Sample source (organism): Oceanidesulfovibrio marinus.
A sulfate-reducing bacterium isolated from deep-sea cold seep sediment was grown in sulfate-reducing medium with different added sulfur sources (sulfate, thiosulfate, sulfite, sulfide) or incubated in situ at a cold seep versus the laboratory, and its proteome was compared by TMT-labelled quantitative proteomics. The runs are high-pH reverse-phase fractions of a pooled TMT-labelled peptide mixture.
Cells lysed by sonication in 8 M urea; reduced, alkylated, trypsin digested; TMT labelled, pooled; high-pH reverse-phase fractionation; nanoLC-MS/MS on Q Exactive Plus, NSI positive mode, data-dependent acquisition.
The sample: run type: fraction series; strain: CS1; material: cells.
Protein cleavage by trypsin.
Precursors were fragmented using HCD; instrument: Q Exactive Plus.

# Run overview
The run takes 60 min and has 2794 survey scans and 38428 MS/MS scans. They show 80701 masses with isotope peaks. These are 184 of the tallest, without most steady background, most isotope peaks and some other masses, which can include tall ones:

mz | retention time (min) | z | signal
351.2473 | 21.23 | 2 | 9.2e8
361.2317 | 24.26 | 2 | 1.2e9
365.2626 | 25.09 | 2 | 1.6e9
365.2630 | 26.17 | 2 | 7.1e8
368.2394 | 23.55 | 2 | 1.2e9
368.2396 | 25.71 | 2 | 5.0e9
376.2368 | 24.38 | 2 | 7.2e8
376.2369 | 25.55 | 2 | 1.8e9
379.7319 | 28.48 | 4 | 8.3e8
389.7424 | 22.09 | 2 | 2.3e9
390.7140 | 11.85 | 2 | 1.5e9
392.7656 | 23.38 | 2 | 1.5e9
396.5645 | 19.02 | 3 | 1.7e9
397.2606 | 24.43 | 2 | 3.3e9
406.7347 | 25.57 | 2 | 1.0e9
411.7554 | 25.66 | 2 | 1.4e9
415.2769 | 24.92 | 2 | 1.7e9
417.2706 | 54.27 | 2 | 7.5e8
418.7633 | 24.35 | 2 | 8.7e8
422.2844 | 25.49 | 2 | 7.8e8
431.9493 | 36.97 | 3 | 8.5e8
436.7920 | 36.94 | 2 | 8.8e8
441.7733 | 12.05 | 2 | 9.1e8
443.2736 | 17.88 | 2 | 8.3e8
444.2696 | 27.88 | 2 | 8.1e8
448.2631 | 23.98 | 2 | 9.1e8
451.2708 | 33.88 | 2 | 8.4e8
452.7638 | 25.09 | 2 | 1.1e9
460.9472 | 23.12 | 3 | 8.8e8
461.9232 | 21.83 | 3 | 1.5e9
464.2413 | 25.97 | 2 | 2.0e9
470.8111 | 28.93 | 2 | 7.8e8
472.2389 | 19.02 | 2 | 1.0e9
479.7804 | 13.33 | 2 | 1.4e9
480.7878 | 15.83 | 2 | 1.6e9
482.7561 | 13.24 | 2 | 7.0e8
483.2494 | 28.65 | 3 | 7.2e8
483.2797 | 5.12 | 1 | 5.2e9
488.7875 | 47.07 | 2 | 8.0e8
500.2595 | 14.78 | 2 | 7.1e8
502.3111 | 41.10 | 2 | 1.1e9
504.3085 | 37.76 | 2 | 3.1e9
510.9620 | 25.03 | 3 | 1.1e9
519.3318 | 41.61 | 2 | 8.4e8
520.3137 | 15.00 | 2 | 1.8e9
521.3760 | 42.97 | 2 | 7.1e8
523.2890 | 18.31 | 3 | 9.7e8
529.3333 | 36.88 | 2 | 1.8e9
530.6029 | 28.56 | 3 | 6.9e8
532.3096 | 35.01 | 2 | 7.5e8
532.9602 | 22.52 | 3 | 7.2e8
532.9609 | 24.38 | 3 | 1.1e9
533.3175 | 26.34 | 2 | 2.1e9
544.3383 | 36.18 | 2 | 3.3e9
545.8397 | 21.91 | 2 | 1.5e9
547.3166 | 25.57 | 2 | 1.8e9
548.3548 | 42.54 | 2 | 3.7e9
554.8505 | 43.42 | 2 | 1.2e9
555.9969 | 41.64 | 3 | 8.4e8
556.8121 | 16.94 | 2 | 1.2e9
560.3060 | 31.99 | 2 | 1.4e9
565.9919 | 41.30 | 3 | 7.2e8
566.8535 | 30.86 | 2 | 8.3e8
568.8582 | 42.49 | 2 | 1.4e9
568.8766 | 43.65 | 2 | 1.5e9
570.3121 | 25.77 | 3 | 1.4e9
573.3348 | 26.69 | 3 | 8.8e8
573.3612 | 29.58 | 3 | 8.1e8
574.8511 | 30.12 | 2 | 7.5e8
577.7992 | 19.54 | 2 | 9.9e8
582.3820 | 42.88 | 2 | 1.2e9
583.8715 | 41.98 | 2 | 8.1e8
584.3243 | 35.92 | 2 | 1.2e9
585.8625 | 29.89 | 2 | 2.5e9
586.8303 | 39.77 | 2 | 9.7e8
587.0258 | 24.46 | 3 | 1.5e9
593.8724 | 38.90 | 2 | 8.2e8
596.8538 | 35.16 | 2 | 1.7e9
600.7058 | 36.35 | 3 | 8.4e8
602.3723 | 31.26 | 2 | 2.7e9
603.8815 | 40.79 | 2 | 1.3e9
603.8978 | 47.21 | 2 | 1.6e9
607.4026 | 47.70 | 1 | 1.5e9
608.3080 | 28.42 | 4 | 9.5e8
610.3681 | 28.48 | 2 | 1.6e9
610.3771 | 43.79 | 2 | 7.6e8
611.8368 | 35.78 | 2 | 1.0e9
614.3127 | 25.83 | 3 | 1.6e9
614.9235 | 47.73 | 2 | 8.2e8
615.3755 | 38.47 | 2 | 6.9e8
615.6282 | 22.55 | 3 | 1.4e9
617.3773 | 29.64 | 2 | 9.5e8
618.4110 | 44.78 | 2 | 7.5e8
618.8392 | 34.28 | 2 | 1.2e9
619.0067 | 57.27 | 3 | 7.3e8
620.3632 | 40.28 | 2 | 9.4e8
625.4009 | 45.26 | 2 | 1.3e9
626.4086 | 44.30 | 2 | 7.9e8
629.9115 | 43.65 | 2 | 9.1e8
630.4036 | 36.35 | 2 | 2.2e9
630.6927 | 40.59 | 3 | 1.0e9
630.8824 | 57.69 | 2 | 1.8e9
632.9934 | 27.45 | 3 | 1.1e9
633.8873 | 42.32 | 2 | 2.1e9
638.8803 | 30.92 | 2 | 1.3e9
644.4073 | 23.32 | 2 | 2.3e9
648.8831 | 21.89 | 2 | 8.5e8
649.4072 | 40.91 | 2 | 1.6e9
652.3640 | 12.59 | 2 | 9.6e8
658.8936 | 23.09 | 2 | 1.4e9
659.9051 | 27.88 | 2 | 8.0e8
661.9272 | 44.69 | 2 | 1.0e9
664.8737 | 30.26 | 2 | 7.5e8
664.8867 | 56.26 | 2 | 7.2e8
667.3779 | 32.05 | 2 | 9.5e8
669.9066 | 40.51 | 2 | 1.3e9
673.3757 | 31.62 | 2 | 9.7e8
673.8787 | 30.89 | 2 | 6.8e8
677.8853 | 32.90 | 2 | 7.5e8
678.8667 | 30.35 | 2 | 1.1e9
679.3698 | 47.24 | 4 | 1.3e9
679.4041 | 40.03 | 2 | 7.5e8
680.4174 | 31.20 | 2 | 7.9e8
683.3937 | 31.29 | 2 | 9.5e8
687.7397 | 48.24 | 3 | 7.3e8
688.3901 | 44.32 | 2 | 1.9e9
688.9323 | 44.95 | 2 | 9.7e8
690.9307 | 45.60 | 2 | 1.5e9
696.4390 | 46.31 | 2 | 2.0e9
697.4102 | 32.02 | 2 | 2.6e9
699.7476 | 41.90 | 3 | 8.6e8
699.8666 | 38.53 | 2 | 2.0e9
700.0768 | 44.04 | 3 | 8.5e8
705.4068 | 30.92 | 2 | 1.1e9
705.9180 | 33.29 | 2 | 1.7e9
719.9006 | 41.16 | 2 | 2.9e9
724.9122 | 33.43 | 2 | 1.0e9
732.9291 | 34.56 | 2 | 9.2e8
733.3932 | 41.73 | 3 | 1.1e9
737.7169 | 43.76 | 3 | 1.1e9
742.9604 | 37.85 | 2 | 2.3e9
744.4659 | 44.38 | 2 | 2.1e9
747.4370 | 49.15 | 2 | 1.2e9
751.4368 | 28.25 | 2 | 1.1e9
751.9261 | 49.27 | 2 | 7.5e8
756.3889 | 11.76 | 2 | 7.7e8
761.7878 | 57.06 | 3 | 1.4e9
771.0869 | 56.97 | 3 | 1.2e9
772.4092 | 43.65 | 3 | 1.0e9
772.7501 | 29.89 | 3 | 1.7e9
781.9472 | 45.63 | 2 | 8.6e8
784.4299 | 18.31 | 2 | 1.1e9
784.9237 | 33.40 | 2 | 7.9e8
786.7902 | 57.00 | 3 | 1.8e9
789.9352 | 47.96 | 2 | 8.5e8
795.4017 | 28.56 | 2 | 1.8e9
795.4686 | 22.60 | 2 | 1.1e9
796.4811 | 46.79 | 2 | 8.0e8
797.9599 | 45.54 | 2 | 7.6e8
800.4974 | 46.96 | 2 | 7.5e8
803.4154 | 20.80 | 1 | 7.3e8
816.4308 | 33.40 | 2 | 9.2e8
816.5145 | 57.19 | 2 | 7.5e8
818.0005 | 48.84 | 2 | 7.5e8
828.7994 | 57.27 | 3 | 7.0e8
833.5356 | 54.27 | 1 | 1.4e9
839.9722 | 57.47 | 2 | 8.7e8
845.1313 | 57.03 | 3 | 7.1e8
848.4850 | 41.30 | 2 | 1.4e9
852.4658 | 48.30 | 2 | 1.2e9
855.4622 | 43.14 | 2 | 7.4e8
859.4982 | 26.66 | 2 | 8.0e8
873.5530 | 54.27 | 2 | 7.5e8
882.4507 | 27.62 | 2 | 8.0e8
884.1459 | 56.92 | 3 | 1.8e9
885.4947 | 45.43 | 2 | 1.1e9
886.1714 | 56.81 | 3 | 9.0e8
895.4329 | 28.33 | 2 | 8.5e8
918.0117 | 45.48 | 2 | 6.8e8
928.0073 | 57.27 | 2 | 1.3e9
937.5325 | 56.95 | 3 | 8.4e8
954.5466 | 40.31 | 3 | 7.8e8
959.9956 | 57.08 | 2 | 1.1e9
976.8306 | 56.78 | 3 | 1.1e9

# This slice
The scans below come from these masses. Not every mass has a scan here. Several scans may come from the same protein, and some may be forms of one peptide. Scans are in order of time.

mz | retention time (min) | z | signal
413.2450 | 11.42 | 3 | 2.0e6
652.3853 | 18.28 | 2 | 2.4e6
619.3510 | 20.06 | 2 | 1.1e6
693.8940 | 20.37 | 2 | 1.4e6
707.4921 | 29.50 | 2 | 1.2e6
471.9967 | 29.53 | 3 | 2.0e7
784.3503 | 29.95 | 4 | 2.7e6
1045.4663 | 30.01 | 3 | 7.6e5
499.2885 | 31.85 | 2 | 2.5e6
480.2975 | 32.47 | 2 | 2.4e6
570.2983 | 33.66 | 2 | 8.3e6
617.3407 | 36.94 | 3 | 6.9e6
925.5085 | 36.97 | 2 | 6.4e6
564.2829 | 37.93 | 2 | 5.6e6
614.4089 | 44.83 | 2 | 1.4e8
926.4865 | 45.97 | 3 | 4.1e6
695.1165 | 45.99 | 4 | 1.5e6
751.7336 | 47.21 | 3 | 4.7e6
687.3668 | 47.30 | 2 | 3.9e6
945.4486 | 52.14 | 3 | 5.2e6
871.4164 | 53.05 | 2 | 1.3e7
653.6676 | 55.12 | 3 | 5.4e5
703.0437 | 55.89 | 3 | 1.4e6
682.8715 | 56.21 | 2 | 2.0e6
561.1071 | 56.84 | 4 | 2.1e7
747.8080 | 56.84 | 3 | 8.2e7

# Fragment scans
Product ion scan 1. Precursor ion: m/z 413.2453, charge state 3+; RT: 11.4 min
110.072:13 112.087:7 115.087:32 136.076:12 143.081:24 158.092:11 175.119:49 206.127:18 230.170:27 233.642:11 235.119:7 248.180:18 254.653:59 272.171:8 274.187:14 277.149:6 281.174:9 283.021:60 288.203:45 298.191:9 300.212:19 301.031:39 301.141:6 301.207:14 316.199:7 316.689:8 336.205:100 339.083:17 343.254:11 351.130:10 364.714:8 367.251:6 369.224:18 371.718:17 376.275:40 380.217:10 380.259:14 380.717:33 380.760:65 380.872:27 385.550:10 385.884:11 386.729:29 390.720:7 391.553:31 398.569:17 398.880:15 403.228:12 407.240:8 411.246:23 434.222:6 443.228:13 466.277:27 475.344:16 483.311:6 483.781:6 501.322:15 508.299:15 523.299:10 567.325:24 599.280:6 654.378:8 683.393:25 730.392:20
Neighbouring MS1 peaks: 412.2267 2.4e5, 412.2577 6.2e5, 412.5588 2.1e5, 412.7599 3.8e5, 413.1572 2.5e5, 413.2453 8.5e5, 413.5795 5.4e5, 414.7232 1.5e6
Fragment assignments: y1 +R 175.12 | y2 +P 272.17 | y3 +P 369.22 | y4 +P 466.28 | y4²⁺ 233.64 | y5 +T 567.33 | b4²⁺ 336.21 | b5²⁺ +T 386.73 | b7²⁺ +PP 483.78 | y1-NH3 158.09 | b4-NH3 654.38 | b8-H2O²⁺ 523.30 | p-H2O³⁺ 407.24 | imm R-NH3 112.09 | cleaved tag 230.17
Leading candidate: (+229.16)-RLGDTPPPR (99%)
Protein: ABC transporter substrate-binding protein (E8L03_11720, A0ABX6NG55)

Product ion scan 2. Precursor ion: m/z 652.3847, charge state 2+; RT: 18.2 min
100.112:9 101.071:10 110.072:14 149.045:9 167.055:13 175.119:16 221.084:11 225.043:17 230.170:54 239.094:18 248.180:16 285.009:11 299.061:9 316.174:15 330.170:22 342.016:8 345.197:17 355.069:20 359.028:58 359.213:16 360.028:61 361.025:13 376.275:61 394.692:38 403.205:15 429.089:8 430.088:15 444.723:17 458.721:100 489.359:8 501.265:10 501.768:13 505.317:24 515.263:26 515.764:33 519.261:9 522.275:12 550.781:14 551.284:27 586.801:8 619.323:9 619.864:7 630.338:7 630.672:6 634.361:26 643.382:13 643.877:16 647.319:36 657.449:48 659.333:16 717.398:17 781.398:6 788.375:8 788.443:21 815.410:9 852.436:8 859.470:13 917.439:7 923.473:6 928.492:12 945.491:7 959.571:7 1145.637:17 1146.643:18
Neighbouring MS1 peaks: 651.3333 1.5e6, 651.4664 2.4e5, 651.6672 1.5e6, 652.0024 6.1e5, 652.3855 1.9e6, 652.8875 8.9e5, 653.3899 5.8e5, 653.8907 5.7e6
Fragment assignments: y1 +K(+229.16) 376.28 | y2 +I 489.36 | y4 +PA 657.45 | y7 +SSQ 959.57 | b1 +(+229.16)-D 345.20 | b3 +SS 519.26 | b4 +Q 647.32 | b6 +PA 815.41 | b7 +I 928.49 | a4 619.32 | p-H2O²⁺ 643.38 | p-NH3²⁺ 643.88 | imm Q 101.07 | cleaved tag 230.17
Leading candidate: (+229.16)-DSSQPAIK(+229.16) (98%)
Protein: Repeat domain-containing protein (E8L03_12290, A0ABX6NIZ4)

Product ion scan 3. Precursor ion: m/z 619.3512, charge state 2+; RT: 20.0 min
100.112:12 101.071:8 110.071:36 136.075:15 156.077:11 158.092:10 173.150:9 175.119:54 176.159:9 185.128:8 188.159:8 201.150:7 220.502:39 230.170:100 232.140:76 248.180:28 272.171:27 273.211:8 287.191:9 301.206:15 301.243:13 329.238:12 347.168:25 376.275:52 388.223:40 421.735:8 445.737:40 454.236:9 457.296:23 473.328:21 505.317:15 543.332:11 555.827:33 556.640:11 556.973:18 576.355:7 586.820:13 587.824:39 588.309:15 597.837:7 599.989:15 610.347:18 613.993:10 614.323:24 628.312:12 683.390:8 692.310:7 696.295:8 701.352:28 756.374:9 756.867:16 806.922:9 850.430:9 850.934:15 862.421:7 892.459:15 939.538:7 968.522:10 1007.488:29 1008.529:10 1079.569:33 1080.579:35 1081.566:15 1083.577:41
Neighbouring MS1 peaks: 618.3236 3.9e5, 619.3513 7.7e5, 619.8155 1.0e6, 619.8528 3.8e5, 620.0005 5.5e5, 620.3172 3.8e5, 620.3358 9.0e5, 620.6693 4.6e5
Fragment assignments: y1 +K(+229.16) 376.28 | b1 +(+229.16)-G 287.19 | b7 862.42 | p-H2O²⁺ 610.35 | cleaved tag 230.17
Leading candidate: (+229.16)-GSGTGSWK(+229.16) (90%)
Protein: TIGR01212 family radical SAM protein (DQK91_04595, A0A6P1ZNG7)

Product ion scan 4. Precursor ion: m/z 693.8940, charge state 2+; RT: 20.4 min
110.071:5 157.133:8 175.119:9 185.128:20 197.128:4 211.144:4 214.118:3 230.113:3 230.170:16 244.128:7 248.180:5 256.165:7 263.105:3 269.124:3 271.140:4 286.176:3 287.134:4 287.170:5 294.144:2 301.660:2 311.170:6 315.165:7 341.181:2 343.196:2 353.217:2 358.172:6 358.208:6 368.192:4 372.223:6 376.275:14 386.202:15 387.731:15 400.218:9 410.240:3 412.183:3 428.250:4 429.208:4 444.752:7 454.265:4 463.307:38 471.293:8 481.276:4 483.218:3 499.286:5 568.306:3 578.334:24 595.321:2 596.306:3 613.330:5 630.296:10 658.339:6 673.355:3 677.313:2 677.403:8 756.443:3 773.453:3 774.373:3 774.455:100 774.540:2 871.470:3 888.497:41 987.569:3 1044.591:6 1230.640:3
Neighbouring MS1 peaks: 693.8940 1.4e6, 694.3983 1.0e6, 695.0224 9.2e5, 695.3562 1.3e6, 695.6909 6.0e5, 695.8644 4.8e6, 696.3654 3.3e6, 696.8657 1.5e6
Fragment assignments: y1 +K(+229.16) 376.28 | y2 +S 463.31 | y3 +D 578.33 | y4 +V 677.40 | y5 +P 774.46 | y6 +N 888.50 | y6²⁺ 444.75 | y7 +V 987.57 | y8 +G 1044.59 | b2 +IA 185.13 | b3 +A 256.17 | b4 +S 343.20 | b5 +G 400.22 | b6 +V 499.29 | b7 +N 613.33 | y5-H2O 756.44 | y6-NH3 871.47 | b6-H2O 481.28 | b7-H2O 595.32 | b7-NH3 596.31 | a2 157.13 | a5 372.22 | a6 471.29 | int. PV 197.13 | int. VN 214.12 | int. AAS 230.11 | int. SGV 244.13 | int. GVN 271.14 | int. AASG 287.13 | int. VNP 311.17 | int. ASGV 315.17 | int. SGVN 358.17 | int. GVNP 368.19 | int. VNPV 410.24 | cleaved tag 230.17
Leading candidate: IAASGVNPVDSK(+229.16) (99%)
Protein: Quinone oxidoreductase (DQK91_17140, A0A6P1ZEE4)

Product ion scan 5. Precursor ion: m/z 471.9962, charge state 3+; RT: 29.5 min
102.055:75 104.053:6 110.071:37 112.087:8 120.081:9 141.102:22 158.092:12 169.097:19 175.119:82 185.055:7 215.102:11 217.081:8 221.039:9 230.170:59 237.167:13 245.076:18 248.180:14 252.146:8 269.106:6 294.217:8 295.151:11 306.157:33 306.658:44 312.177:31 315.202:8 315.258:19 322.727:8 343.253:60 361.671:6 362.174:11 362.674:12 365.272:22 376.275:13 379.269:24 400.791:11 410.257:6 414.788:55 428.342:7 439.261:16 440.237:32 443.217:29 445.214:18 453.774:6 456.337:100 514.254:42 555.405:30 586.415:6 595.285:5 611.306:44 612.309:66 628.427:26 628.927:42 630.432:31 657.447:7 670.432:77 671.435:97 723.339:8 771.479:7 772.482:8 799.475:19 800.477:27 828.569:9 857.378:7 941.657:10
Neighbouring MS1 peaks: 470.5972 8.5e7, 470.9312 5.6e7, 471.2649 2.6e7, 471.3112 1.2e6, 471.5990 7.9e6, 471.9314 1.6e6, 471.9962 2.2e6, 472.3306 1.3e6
Fragment assignments: y1 +K(+229.16) 376.28 | y2²⁺ +P 237.17 | y3 +I 586.42 | y4 +A 657.45 | b1²⁺ +(+229.16)-K(+229.16) 294.22 | b2²⁺ +G 322.73 | b3²⁺ +I 379.27 | b4 +A 828.57 | b4²⁺ 414.79 | b5 +I 941.66 | cleaved tag 230.17
Leading candidate: (+229.16)-K(+229.16)GIAIPK(+229.16) (90%)
Protein: L-lactate permease (DQK91_10485, A0A6P1ZGV4)
Probably co-isolated: (+229.16)-ILVDEPAMHR (3+, m/z 470.60): y1 175.12 | y2 312.18 | y3 443.22 | b2 456.34 | y4 514.25 | b3 555.41 | y5 611.31 | b4 670.43 | b5 799.48

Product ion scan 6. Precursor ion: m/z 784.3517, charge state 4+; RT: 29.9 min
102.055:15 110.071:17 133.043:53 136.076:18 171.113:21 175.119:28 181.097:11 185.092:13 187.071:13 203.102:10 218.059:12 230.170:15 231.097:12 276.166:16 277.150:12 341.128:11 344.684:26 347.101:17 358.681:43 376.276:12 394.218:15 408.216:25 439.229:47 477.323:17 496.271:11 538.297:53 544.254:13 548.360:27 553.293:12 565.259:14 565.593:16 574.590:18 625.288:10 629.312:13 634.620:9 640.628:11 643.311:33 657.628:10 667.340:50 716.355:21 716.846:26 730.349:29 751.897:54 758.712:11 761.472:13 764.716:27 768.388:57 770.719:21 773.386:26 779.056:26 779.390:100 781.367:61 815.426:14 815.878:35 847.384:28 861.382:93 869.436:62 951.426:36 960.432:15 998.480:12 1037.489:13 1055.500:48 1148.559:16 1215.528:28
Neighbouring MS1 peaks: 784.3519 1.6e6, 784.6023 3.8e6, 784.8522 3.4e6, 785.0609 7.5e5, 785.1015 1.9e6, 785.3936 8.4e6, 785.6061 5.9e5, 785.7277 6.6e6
Fragment assignments: y1 +R 175.12 | y2 +T 276.17 | y3 +Y 439.23 | y4 +V 538.30 | y5 +E 667.34 | y6 +T 768.39 | y7 +T 869.44 | y8 +E 998.48 | y9 +G 1055.50 | y10 +C(+57.02) 1215.53 | b2 +(+229.16)-EH 496.27 | b3 +G 553.29 | b3²⁺ 277.15 | b4 +Y 716.36 | b4²⁺ 358.68 | b5 +V 815.43 | b5²⁺ 408.22 | b8 +FGE 1148.56 | b9²⁺ +H 643.31 | b10²⁺ +F 716.85 | b11²⁺ +E 781.37 | b12²⁺ +C(+57.02) 861.38 | b12³⁺ 574.59 | b14²⁺ +PT 960.43 | b14³⁺ 640.63 | y9-H2O 1037.49 | b14-H2O²⁺ 951.43 | int. TT-H2O 185.09 | int. GE 187.07 | int. TT 203.10 | int. C(+57.02)G 218.06 | int. ET 231.10 | int. C(+57.02)GE 347.10 | imm E 102.06 | imm H 110.07 | imm C(cam) 133.04 | imm Y 136.08 | cleaved tag 230.17
Leading candidate: (+229.16)-EHGYVFGEHFEC(+57.02)PTC(+57.02)GETTEVYTR (99%)
Protein: Ribonucleoside triphosphate reductase (E8L03_16020, A0ABX6NJY1)

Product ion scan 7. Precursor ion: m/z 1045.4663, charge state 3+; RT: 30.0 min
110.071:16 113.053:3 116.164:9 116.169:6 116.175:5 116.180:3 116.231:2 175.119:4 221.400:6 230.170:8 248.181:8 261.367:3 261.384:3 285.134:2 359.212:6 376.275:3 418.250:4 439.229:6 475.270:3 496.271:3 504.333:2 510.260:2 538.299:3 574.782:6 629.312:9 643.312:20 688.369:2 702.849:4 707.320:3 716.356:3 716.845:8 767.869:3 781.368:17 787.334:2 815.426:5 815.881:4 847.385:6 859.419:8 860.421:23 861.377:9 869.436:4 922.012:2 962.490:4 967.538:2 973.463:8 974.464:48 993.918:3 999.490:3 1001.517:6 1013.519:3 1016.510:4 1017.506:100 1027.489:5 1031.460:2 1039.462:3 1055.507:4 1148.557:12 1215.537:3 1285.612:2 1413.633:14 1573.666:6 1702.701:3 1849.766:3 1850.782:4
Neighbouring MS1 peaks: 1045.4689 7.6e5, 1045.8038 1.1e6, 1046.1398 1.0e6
Same neutral mass as scan 6, in a different charge state and at about the same time. The peaks in common include scan 6's b11²⁺, b12²⁺, y1, y3, y4, y7, y9 and y10.
Fragment assignments: y1 +R 175.12 | y3 +YT 439.23 | y4 +V 538.30 | y7 +TTE 869.44 | y9 +GE 1055.51 | y10 +C(+57.02) 1215.54 | y12 +PT 1413.63 | y12²⁺ 707.32 | y13 +C(+57.02) 1573.67 | y13²⁺ 787.33 | y14 +E 1702.70 | y15 +F 1849.77 | y16²⁺ +H 993.92 | b1 +(+229.16)-E 359.21 | b2 +H 496.27 | b4 +GY 716.36 | b5 +V 815.43 | b6 +F 962.49 | b7²⁺ +G 510.26 | b8 +E 1148.56 | b8²⁺ 574.78 | b9 +H 1285.61 | b9²⁺ 643.31 | b10²⁺ +F 716.85 | b11²⁺ +E 781.37 | b12²⁺ +C(+57.02) 861.38 | p-H2O³⁺ 1039.46 | imm H 110.07 | cleaved tag 230.17 | y15+i 1850.78
Leading candidate: (+229.16)-EHGYVFGEHFEC(+57.02)PTC(+57.02)GETTEVYTR (99%)
Protein: Ribonucleoside triphosphate reductase (E8L03_16020, A0ABX6NJY1)

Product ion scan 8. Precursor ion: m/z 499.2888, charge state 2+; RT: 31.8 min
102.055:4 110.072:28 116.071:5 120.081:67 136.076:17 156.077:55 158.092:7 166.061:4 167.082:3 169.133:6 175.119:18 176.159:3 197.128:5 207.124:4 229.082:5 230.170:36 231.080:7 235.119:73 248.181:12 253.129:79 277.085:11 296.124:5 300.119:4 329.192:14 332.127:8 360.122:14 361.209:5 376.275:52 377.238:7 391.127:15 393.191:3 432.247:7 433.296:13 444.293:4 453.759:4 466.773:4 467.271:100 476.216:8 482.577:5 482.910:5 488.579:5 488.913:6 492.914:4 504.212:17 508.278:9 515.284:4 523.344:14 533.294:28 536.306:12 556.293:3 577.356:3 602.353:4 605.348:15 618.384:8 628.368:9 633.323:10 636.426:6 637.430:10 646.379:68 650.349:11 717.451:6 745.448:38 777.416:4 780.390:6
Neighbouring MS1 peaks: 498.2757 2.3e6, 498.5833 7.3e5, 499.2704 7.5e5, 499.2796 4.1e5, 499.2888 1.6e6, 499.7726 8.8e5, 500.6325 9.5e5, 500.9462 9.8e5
Fragment assignments: y1 +P 116.07 | y2 +H 253.13 | b4 646.38 | b5 +V 745.45 | y2-H2O 235.12 | b4-H2O 628.37 | a4 618.38 | a5 717.45 | imm H 110.07 | cleaved tag 230.17
Leading candidate: (+229.16)-LTAMVHP (85%)
Protein: Aspartoacylase (E8L03_20120, A0ABX6NN76)

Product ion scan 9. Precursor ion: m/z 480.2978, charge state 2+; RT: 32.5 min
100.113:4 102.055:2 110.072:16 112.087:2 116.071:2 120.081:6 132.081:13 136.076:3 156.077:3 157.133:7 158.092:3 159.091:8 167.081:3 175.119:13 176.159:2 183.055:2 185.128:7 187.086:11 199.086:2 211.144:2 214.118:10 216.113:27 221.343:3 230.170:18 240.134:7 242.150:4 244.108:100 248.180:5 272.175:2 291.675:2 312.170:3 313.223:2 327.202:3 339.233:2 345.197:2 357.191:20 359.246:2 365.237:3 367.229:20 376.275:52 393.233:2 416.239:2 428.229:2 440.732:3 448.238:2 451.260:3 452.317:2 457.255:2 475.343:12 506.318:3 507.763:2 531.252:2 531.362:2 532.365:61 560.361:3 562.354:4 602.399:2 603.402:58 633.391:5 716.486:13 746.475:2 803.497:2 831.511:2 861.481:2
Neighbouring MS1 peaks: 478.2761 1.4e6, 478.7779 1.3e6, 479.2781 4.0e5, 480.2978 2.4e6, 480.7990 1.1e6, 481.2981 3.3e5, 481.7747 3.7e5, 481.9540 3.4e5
Fragment assignments: y1 +K(+229.16) 376.28 | y2 +V 475.34 | y3 +G 532.37 | y4 +A 603.40 | y5 +L 716.49 | b2 +GW 244.11 | b3 +L 357.19 | b4 +A 428.23 | y1-NH3 359.25 | a2 216.11 | int. LA-CO 157.13 | int. LA 185.13 | int. LAG 242.15 | imm W 159.09 | cleaved tag 230.17
Leading candidate: GWLAGVK(+229.16) (95%)
Protein: L-lactate permease (DQK91_10485, A0A6P1ZGV4)

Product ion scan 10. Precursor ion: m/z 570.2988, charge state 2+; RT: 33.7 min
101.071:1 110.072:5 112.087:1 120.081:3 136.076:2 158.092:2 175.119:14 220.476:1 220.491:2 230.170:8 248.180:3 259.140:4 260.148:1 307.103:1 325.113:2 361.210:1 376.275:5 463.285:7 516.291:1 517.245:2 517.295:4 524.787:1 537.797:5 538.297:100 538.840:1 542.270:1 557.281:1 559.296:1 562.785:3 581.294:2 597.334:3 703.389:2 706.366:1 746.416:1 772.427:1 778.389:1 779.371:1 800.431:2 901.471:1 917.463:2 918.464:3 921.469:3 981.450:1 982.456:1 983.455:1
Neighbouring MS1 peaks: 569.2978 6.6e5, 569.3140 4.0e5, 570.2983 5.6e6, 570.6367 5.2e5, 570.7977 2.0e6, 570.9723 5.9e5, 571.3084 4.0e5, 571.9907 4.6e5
Fragment assignments: y1 +R 175.12 | y4 +PWT 559.30 | y5 +F 706.37 | b3 +(+229.16)-GM(+15.99)F 581.29 | y1-NH3 158.09 | y2-NH3 259.14 | y4-NH3 542.27 | b3-CH4SO 517.30 | b5-CH4SO 800.43 | b6-CH4SO 901.47 | p-CH4SO²⁺ 538.30 | imm R-NH3 112.09 | imm F 120.08 | cleaved tag 230.17
Leading candidate: (+229.16)-GM(+15.99)FPWTR (90%)
Protein: Ribonucleoside triphosphate reductase (E8L03_16020, A0ABX6NJY1)

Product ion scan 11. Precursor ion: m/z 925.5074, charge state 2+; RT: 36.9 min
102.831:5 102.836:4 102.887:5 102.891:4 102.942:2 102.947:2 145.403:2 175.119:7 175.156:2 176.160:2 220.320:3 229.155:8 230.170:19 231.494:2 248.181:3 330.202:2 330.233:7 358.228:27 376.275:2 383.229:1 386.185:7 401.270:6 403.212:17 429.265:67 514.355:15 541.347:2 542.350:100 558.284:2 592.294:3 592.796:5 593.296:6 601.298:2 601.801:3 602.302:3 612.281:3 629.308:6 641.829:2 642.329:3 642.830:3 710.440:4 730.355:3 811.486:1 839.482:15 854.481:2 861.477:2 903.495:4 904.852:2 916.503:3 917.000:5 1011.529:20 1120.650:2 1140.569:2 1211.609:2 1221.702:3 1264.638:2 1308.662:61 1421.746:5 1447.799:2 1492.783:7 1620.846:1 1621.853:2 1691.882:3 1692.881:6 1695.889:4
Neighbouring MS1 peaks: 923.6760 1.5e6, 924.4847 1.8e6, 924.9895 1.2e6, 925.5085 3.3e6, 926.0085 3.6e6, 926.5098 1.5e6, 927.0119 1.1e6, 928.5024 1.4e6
Fragment assignments: y1 +R 175.12 | y3 +PM 403.21 | y5 +PE 629.31 | y6 +T 730.36 | y9 +PAL 1011.53 | y10 +E 1140.57 | y11 +A 1211.61 | y12 +P 1308.66 | y13 +I 1421.75 | y14 +A 1492.78 | b1 +(+229.16)-Q 358.23 | b2 +A 429.27 | b3 +I 542.35 | b5 +PA 710.44 | b6 +E 839.48 | b9 +PAL 1120.65 | b10 +T 1221.70 | b12 +PE 1447.80 | y3-NH3 386.19 | y5-NH3 612.28 | a1 330.23 | a2 401.27 | a3 514.36 | a6 811.49 | p-H2O²⁺ 916.50 | p-NH3²⁺ 917.00 | int. PALT 383.23 | cleaved tag 230.17
Leading candidate: (+229.16)-QAIPAEPALTPEPMR (99%)
Protein: Repeat domain-containing protein (E8L03_12290, A0ABX6NIZ4)

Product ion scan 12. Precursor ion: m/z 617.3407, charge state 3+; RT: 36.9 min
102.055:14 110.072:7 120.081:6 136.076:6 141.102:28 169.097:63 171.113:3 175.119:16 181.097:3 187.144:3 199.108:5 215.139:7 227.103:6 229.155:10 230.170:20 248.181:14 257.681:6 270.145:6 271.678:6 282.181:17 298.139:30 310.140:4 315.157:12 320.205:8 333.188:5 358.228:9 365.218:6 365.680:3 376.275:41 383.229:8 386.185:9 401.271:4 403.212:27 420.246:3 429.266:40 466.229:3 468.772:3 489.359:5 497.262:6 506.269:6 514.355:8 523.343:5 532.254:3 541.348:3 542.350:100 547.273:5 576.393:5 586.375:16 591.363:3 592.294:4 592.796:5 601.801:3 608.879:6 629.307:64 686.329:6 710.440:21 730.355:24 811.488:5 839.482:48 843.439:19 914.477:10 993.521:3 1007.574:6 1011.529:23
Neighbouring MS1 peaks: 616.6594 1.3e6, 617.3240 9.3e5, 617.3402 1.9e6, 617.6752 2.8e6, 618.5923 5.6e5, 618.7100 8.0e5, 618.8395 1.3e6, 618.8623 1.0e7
The same neutral mass as scan 11, at another charge and at about the same time. The peaks in common include scan 11's b3, b5, b6, y1, y3, y5, y6 and y9.
Fragment assignments: y1 +R 175.12 | y3 +PM 403.21 | y4 +E 532.25 | y5 +P 629.31 | y5²⁺ 315.16 | y6 +T 730.36 | y6²⁺ 365.68 | y7 +L 843.44 | y8 +A 914.48 | y9 +P 1011.53 | y9²⁺ 506.27 | b1 +(+229.16)-Q 358.23 | b2 +A 429.27 | b3 +I 542.35 | b5 +PA 710.44 | b6 +E 839.48 | b8 +PA 1007.57 | y3-NH3 386.19 | y9-H2O 993.52 | y9-H2O²⁺ 497.26 | a2 401.27 | a3 514.36 | a6 811.49 | int. PA-CO 141.10 | int. PA 169.10 | int. TP-CO 171.11 | int. TP-H2O 181.10 | int. LT-CO 187.14 | int. TP 199.11 | int. LT 215.14 | int. EP 227.10 | int. AIP 282.18 | int. PAE 298.14 | int. PALT 383.23 | int. PAEPA 466.23 | imm E 102.06 | cleaved tag 230.17
Leading candidate: (+229.16)-QAIPAEPALTPEPMR (99%)
Protein: Repeat domain-containing protein (E8L03_12290, A0ABX6NIZ4)

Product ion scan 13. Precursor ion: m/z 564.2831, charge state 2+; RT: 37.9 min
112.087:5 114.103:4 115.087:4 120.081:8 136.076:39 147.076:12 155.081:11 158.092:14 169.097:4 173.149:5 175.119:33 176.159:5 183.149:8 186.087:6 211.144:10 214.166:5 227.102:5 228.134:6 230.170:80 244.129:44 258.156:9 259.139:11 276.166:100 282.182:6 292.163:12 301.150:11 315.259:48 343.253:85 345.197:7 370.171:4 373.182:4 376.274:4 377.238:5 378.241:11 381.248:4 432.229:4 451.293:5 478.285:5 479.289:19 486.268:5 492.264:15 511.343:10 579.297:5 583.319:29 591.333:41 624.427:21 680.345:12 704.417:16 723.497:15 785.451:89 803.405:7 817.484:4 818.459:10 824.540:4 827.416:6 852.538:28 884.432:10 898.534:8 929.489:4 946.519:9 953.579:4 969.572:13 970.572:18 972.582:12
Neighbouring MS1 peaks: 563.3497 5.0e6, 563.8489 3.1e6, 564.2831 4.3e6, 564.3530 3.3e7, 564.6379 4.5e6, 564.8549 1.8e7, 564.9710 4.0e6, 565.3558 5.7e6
Fragment assignments: y1 +Q 147.08 | y2 +P 244.13 | y3 +G 301.15 | b1 +(+229.16)-D 345.20 | b2 +S 432.23 | b3 +F 579.30 | b4 +T 680.35 | b5 +F 827.42 | b6 +G 884.43 | y2-NH3 227.10 | imm F 120.08 | cleaved tag 230.17
Leading candidate: (+229.16)-DSFTFGPQ (80%)
Protein: L-lactate permease (DQK91_10485, A0A6P1ZGV4), if the peptide is right

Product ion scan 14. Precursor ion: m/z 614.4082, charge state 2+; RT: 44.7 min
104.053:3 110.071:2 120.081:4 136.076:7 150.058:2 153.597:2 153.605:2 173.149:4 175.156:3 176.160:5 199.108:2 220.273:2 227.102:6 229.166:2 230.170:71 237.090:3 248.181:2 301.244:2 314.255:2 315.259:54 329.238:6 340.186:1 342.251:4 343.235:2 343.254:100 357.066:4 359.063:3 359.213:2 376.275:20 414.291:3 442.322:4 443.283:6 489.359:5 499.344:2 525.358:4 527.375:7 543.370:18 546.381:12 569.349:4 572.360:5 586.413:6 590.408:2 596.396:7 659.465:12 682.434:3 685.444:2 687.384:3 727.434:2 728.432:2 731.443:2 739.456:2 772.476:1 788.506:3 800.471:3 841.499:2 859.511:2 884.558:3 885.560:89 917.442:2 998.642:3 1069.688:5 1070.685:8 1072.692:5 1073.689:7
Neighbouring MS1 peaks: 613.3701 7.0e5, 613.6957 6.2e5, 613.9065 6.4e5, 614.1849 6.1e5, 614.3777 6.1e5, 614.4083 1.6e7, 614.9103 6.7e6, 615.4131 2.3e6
Fragment assignments: y1 +K(+229.16) 376.28 | y2 +L 489.36 | y3 +G 546.38 | y4 +L 659.47 | y5 +E 788.51 | y6 +P 885.56 | y6²⁺ 443.28 | b1 +(+229.16)-I 343.25 | b3 +PE 569.35 | b4 +L 682.43 | b5 +G 739.46 | a1 315.26 | int. PE-CO 199.11 | int. PE 227.10 | int. PEL 340.19 | cleaved tag 230.17
Leading candidate: (+229.16)-IPELGLK(+229.16) (90%)
Protein: L-lactate permease (DQK91_10485, A0A6P1ZGV4)

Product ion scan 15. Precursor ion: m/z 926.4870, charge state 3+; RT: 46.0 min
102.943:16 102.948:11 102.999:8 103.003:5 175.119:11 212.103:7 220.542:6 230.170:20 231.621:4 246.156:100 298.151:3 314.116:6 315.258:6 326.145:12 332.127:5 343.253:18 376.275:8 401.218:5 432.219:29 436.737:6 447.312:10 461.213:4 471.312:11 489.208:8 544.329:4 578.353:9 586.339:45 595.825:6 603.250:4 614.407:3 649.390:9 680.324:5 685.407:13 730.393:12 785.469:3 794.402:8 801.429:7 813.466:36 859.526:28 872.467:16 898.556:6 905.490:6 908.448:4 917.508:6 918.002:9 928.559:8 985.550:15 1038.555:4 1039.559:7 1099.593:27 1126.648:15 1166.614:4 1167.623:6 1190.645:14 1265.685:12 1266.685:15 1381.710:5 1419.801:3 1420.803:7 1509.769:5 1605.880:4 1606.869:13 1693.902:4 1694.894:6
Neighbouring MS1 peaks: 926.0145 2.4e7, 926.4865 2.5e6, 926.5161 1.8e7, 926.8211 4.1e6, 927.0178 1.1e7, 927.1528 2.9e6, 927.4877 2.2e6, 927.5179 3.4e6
Fragment assignments: y1 +K(+229.16) 376.28 | y2 +A 447.31 | y3 +M 578.35 | y4 +A 649.39 | y6 +PL 859.53 | y9 +PSM(+15.99) 1190.65 | y9²⁺ 595.83 | b4 544.33 | b6 +AD 730.39 | b7 +A 801.43 | b8 +A 872.47 | b9 +L 985.55 | b10 +N 1099.59 | y9-CH4SO 1126.65 | int. PSM(+15.99)-H2O 314.12 | int. NPN 326.15 | int. PSM(+15.99) 332.13 | int. PNNY 489.21 | cleaved tag 230.17
Leading candidate: (+229.16)-GSGIADAALNPNNYPSM(+15.99)PLAMAK(+229.16) (99%)
Protein: L-lactate permease (DQK91_10485, A0A6P1ZGV4)
Probably co-isolated: (+229.16)-LQDVQLPPALDADAR (2+, m/z 926.01): y1 175.12 | y2 246.16 | y4 432.22 | b2 471.31 | b3 586.34 | b4 685.41 | b5 813.47 | y10 1038.56 | y11 1166.61 | y12 1265.69 | b11 1419.80

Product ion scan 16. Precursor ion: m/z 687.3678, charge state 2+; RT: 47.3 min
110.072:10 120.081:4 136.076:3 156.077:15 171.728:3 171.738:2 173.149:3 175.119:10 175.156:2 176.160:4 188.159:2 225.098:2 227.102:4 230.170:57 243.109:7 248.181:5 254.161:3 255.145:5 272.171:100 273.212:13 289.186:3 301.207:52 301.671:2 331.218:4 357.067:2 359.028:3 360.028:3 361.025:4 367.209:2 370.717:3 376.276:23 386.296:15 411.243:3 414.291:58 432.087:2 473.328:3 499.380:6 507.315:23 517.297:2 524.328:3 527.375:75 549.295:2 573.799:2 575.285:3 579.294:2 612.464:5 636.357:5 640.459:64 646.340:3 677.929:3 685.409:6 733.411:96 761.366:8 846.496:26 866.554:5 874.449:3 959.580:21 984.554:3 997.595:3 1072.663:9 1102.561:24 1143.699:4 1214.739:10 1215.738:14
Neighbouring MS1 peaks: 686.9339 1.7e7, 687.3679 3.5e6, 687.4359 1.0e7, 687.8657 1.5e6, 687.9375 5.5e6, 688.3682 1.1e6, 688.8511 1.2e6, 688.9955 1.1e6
Fragment assignments: y1 +R 175.12 | y2 +P 272.17 | b1 +(+229.16)-T 331.22 | b2 +W 517.30 | b3 +E 646.34 | b4 +D 761.37 | b5 +L 874.45 | b7 +LD 1102.56 | y2-H2O 254.16 | y2-NH3 255.15 | cleaved tag 230.17
Leading candidate: (+229.16)-TWEDLLDPR (99%)
Protein: ABC transporter substrate-binding protein (E8L03_11720, A0ABX6NG55)

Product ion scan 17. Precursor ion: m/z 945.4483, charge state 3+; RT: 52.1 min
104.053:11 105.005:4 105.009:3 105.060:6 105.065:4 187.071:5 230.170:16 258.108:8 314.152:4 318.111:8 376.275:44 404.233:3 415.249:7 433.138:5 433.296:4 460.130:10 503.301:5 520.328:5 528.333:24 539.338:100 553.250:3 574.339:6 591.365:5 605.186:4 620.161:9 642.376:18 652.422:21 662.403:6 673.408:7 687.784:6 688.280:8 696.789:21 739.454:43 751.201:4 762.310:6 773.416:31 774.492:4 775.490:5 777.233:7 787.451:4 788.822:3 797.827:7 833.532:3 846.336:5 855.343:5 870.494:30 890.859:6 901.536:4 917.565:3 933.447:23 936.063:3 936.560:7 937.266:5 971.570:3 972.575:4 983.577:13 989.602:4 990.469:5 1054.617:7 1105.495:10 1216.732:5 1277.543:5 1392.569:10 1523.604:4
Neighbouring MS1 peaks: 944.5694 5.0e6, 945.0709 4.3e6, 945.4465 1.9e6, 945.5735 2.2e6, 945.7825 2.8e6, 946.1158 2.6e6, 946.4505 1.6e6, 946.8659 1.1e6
Fragment assignments: y1 +K(+229.16) 376.28 | y2 +Y 539.34 | y3 +I 652.42 | y4 +S 739.45 | y5 +M 870.49 | y6 +L 983.58 | y7 +A 1054.62 | b2 +(+229.16)-GQ 415.25 | b3 +I 528.33 | b4 +N 642.38 | b5 +M 773.42 | b6 +C(+57.02) 933.45 | b7 +G 990.47 | b8 +D 1105.50 | b10 +GD 1277.54 | b11 +D 1392.57 | b12 +M 1523.60 | int. AD 187.07 | int. ADA 258.11 | int. DMA 318.11 | int. DDMA 433.14 | imm M 104.05 | cleaved tag 230.17
Leading candidate: (+229.16)-GQINMC(+57.02)GDGDDMADAALMSIYK(+229.16) (99%)
Protein: ABC transporter substrate-binding protein (E8L03_11720, A0ABX6NG55)
Probably co-isolated: (+229.16)-SSVAVNLAAALAASGK(+229.16) (2+, m/z 944.57): b2 404.23 | y2 433.30 | b3 503.30 | y3 520.33 | b4 574.34 | y4 591.37 | y5 662.40 | b5 673.41 | y6 775.49 | b6 787.45 | y8 917.57 | b8 971.57

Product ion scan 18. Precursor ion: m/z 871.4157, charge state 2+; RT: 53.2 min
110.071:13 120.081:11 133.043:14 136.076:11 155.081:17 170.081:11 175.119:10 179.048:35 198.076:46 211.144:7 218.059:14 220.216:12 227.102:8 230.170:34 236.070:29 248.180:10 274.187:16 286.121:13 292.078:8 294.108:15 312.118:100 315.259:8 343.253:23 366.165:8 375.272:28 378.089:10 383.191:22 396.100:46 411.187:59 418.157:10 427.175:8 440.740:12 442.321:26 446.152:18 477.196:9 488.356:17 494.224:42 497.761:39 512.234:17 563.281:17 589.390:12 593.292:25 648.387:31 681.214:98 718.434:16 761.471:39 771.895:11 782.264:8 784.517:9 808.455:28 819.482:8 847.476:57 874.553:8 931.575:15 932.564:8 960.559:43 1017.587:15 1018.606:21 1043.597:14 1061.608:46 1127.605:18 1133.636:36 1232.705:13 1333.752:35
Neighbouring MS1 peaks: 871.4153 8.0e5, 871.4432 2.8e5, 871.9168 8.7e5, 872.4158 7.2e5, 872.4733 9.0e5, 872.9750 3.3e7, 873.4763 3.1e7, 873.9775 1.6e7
Fragment assignments: y1 +C(+57.02) 179.05 | y2 +G 236.07 | y3 +C(+57.02) 396.10 | y6 +PGM 681.21 | y7 +T 782.26 | b1 +(+229.16)-I 343.25 | b2 +V 442.32 | b3 +F 589.39 | b4 +E 718.43 | b5 +E 847.48 | b6 +I 960.56 | b7 +T 1061.61 | y2-H2O 218.06 | y3-H2O 378.09 | b7-H2O 1043.60 | a1 315.26 | a5 819.48 | a6 932.56 | int. PGM 286.12 | int. PGMC(+57.02) 446.15 | imm F 120.08 | imm C(cam) 133.04 | cleaved tag 230.17
Leading candidate: (+229.16)-IVFEEITPGMC(+57.02)GC(+57.02) (99%)
Protein: Ribonucleoside triphosphate reductase (E8L03_16020, A0ABX6NJY1)

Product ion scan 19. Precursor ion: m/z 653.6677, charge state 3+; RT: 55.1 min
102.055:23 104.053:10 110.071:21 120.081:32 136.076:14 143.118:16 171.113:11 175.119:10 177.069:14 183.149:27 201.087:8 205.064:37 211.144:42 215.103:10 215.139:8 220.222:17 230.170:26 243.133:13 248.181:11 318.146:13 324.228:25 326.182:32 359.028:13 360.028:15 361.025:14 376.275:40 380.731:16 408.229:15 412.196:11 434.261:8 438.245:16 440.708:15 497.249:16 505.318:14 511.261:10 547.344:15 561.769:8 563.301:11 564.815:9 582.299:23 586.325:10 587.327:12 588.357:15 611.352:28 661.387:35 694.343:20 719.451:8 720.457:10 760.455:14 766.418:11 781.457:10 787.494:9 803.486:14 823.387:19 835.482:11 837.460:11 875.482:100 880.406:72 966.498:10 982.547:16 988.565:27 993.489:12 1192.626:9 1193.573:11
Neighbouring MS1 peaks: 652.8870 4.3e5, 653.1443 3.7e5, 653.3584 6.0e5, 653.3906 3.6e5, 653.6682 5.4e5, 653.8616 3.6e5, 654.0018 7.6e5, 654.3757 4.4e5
Fragment assignments: y3 +HGL 326.18 | y5 +NA 511.26 | y6 +A 582.30 | y8 +LA 766.42 | y9 +A 837.46 | y10 +E 966.50 | b3 +(+229.16)-EFG 563.30 | b4 +M 694.34 | b5 +E 823.39 | b6 +G 880.41 | b7 +I 993.49 | b9 +EA 1193.57 | y2-H2O 171.11 | imm E 102.06 | imm M 104.05 | imm H 110.07 | imm F 120.08 | cleaved tag 230.17
Leading candidate: (+229.16)-EFGMEGIEALAANAHGL (99%)
Protein: ABC transporter substrate-binding protein (E8L03_11720, A0ABX6NG55)

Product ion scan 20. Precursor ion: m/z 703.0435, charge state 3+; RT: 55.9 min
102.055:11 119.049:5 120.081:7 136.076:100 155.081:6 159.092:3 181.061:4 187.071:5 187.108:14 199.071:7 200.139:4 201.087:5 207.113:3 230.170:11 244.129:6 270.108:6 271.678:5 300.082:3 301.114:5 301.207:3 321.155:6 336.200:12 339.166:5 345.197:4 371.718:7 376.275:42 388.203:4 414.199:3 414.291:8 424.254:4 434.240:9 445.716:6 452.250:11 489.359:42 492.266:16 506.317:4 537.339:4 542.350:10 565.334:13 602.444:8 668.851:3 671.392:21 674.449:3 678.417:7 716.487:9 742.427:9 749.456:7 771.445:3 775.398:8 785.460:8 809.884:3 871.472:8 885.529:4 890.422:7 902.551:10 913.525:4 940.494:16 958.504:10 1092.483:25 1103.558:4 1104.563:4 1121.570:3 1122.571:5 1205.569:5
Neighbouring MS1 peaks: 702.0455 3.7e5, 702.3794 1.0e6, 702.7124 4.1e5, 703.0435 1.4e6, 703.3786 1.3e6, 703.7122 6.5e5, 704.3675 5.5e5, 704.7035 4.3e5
Fragment assignments: y1 +K(+229.16) 376.28 | y2 +L 489.36 | y3 +L 602.44 | y4 +N 716.49 | y6 +GE 902.55 | b1 +(+229.16)-D 345.20 | b2 +F 492.27 | b4 +PW 775.40 | b5 +D 890.42 | b7 +SD 1092.48 | b8 +I 1205.57 | y6-NH3 885.53 | int. GEN 301.11 | int. IGEN 414.20 | imm E 102.06 | imm F 120.08 | imm W 159.09 | cleaved tag 230.17
Leading candidate: (+229.16)-DFPWDSDIGENLLK(+229.16) (99%)
Protein: Ribonucleoside triphosphate reductase (E8L03_16020, A0ABX6NJY1)

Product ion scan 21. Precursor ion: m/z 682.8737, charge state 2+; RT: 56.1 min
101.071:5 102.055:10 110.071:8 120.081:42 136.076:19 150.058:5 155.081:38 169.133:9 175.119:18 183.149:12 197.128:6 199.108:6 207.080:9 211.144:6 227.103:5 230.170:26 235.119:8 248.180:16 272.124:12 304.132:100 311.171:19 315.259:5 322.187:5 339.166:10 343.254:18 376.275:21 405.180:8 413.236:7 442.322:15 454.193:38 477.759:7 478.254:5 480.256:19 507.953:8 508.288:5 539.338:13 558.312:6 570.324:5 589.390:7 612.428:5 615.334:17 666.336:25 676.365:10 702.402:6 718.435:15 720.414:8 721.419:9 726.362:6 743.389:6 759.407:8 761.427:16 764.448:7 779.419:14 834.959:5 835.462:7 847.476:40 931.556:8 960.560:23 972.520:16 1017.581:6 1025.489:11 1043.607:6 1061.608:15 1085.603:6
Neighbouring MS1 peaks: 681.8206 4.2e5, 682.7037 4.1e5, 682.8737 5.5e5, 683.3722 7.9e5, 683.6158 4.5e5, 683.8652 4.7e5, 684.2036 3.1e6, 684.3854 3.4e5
Compared with scan 18, this peptide measures about 377.08 Da lighter. Recurring here: scan 18's b1, b2, b3, b4, b5, b6 and b7. Moved by the same mass: that scan's y6 to 304.13 (y3 here), y7 to 405.18 (y4 here).
Fragment assignments: y1 +M 150.06 | y2 +G 207.08 | y3 +P 304.13 | y4 +T 405.18 | b1 +(+229.16)-I 343.25 | b2 +V 442.32 | b3 +F 589.39 | b4 +E 718.44 | b5 +E 847.48 | b6 +I 960.56 | b7 +T 1061.61 | a1 315.26 | imm E 102.06 | imm F 120.08 | cleaved tag 230.17
Leading candidate: (+229.16)-IVFEEITPGM (99%)
Protein: Ribonucleoside triphosphate reductase (E8L03_16020, A0ABX6NJY1)

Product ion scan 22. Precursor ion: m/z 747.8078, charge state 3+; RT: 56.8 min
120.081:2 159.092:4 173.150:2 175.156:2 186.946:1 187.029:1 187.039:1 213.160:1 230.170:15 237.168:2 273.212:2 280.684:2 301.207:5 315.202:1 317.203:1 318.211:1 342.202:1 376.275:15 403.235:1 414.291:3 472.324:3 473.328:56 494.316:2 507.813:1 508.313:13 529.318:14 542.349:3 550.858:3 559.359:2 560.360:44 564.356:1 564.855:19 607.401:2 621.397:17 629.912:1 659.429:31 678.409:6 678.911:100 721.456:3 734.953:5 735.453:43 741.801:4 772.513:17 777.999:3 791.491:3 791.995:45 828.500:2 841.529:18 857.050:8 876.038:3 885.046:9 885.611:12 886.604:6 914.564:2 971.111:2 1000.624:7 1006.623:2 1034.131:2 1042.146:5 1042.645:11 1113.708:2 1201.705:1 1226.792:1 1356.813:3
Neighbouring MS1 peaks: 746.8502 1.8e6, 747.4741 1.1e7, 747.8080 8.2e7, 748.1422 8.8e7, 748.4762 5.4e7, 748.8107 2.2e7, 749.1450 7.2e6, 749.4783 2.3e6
Fragment assignments: y1 +K(+229.16) 376.28 | y2 +P 473.33 | y2²⁺ 237.17 | y3 +S 560.36 | y3²⁺ 280.68 | y4 +V 659.43 | y5 +L 772.51 | y7 +DI 1000.62 | y8 +L 1113.71 | y9 +L 1226.79 | y11²⁺ +K(+229.16)E 857.05 | y12²⁺ +D 914.56 | y13²⁺ +I 971.11 | b1 +(+229.16)-A 301.21 | b2 +I 414.29 | b3 +D 529.32 | b5²⁺ +K(+229.16)E 508.31 | b6²⁺ +L 564.86 | b7²⁺ +L 621.40 | b8 +D 1356.81 | b8²⁺ 678.91 | b9²⁺ +I 735.45 | b10²⁺ +L 792.00 | b11²⁺ +V 841.53 | b12²⁺ +S 885.05 | y3-H2O 542.35 | b12-H2O²⁺ 876.04 | a1 273.21 | p-H2O³⁺ 741.80 | int. LV 213.16 | int. LLD 342.20 | cleaved tag 230.17
Leading candidate: (+229.16)-AIDK(+229.16)ELLDILVSPK(+229.16) (99%)
Protein: UPF0434 protein DQK91_09980 (DQK91_09980, A0A6P1ZKB4)

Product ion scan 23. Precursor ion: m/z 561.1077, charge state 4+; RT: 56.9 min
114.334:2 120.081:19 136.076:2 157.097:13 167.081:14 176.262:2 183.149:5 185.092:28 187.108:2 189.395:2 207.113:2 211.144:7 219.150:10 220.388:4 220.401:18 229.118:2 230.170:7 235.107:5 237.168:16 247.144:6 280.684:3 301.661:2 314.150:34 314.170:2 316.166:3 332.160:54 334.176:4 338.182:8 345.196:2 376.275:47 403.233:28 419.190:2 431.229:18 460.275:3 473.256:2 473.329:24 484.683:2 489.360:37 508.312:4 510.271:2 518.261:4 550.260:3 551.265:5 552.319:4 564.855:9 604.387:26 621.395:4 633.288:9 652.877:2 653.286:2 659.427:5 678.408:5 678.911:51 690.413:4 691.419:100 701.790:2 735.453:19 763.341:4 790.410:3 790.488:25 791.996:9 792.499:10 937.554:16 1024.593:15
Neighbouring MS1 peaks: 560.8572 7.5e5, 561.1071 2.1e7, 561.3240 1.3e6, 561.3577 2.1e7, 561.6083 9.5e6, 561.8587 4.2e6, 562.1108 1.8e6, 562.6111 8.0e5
Same neutral mass as scan 22, at another charge and at about the same time. Shared peaks include that scan's b8²⁺, b9²⁺, b10²⁺, y1, y2, y2²⁺, y3²⁺ and y4.
Fragment assignments: y1 +K(+229.16) 376.28 | y2 +P 473.33 | y2²⁺ 237.17 | y3²⁺ +S 280.68 | y4 +V 659.43 | b5²⁺ 508.31 | b6²⁺ +L 564.86 | b7²⁺ +L 621.40 | b8²⁺ +D 678.91 | b9²⁺ +I 735.45 | b10²⁺ +L 792.00 | cleaved tag 230.17 | b10²⁺+i 792.50
Leading candidate: (+229.16)-AIDK(+229.16)ELLDILVSPK(+229.16) (99%)
Protein: UPF0434 protein DQK91_09980 (DQK91_09980, A0A6P1ZKB4)

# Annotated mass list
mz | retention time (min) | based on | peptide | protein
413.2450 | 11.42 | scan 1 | (+229.16)-RLGDTPPPR | ABC transporter substrate-binding protein (A0ABX6NG55)
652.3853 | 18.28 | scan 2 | (+229.16)-DSSQPAIK(+229.16) | Repeat domain-containing protein (A0ABX6NIZ4)
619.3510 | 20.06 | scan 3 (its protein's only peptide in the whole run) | (+229.16)-GSGTGSWK(+229.16) | TIGR01212 family radical SAM protein (A0A6P1ZNG7) (rests on one peptide)
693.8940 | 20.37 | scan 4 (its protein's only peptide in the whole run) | IAASGVNPVDSK(+229.16) | Quinone oxidoreductase (A0A6P1ZEE4) (rests on one peptide)
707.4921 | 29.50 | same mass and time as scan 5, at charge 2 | (+229.16)-K(+229.16)GIAIPK(+229.16) | L-lactate permease (A0A6P1ZGV4)
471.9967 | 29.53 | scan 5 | (+229.16)-K(+229.16)GIAIPK(+229.16) | L-lactate permease (A0A6P1ZGV4)
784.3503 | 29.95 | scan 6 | (+229.16)-EHGYVFGEHFEC(+57.02)PTC(+57.02)GETTEVYTR | Ribonucleoside triphosphate reductase (A0ABX6NJY1)
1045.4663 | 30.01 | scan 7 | (+229.16)-EHGYVFGEHFEC(+57.02)PTC(+57.02)GETTEVYTR | Ribonucleoside triphosphate reductase (A0ABX6NJY1)
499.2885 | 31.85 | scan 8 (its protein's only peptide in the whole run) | (+229.16)-LTAMVHP | Aspartoacylase (A0ABX6NN76) (rests on one peptide)
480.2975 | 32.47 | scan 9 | GWLAGVK(+229.16) | L-lactate permease (A0A6P1ZGV4)
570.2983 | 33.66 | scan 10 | (+229.16)-GM(+15.99)FPWTR | Ribonucleoside triphosphate reductase (A0ABX6NJY1)
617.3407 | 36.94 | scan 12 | (+229.16)-QAIPAEPALTPEPMR | Repeat domain-containing protein (A0ABX6NIZ4)
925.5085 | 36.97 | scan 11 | (+229.16)-QAIPAEPALTPEPMR | Repeat domain-containing protein (A0ABX6NIZ4)
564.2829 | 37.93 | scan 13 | (+229.16)-DSFTFGPQ (uncertain) | L-lactate permease (A0A6P1ZGV4), if the peptide is right
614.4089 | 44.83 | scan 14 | (+229.16)-IPELGLK(+229.16) | L-lactate permease (A0A6P1ZGV4)
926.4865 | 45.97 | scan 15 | (+229.16)-GSGIADAALNPNNYPSM(+15.99)PLAMAK(+229.16) | L-lactate permease (A0A6P1ZGV4)
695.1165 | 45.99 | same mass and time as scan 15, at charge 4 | (+229.16)-GSGIADAALNPNNYPSM(+15.99)PLAMAK(+229.16) | L-lactate permease (A0A6P1ZGV4)
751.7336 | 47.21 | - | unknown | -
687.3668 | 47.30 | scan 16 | (+229.16)-TWEDLLDPR | ABC transporter substrate-binding protein (A0ABX6NG55)
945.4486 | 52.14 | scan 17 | (+229.16)-GQINMC(+57.02)GDGDDMADAALMSIYK(+229.16) | ABC transporter substrate-binding protein (A0ABX6NG55)
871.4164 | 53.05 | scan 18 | (+229.16)-IVFEEITPGMC(+57.02)GC(+57.02) | Ribonucleoside triphosphate reductase (A0ABX6NJY1)
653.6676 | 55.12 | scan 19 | (+229.16)-EFGMEGIEALAANAHGL | ABC transporter substrate-binding protein (A0ABX6NG55)
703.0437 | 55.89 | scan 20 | (+229.16)-DFPWDSDIGENLLK(+229.16) | Ribonucleoside triphosphate reductase (A0ABX6NJY1)
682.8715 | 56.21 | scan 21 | (+229.16)-IVFEEITPGM | Ribonucleoside triphosphate reductase (A0ABX6NJY1)
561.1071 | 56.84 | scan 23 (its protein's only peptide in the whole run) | (+229.16)-AIDK(+229.16)ELLDILVSPK(+229.16) | UPF0434 protein DQK91_09980 (A0A6P1ZKB4) (rests on one peptide)
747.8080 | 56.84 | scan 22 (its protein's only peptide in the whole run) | (+229.16)-AIDK(+229.16)ELLDILVSPK(+229.16) | UPF0434 protein DQK91_09980 (A0A6P1ZKB4) (rests on one peptide)

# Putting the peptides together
- Scans 1, 16, 17 and 19: 4 peptides of ABC transporter substrate-binding protein (E8L03_11720, A0ABX6NG55). These scans cover residues 150-167 and 170-208 of its 341 residues.
- Scans 2, 11 and 12: 2 peptides of Repeat domain-containing protein (E8L03_12290, A0ABX6NIZ4). These scans cover residues 478-492 and 495-502 of its 588 residues.
- Scans 5, 9, 14 and 15: 4 peptides of L-lactate permease (DQK91_10485, A0A6P1ZGV4). These scans cover residues 283-289, 341-354 and 429-451 of its 570 residues. Scan 13 may belong here too.
- Scans 6, 7, 10, 18, 20 and 21: 5 peptides of Ribonucleoside triphosphate reductase (E8L03_16020, A0ABX6NJY1). These scans cover residues 336-349, 452-458, 630-653 and 676-688 of its 688 residues.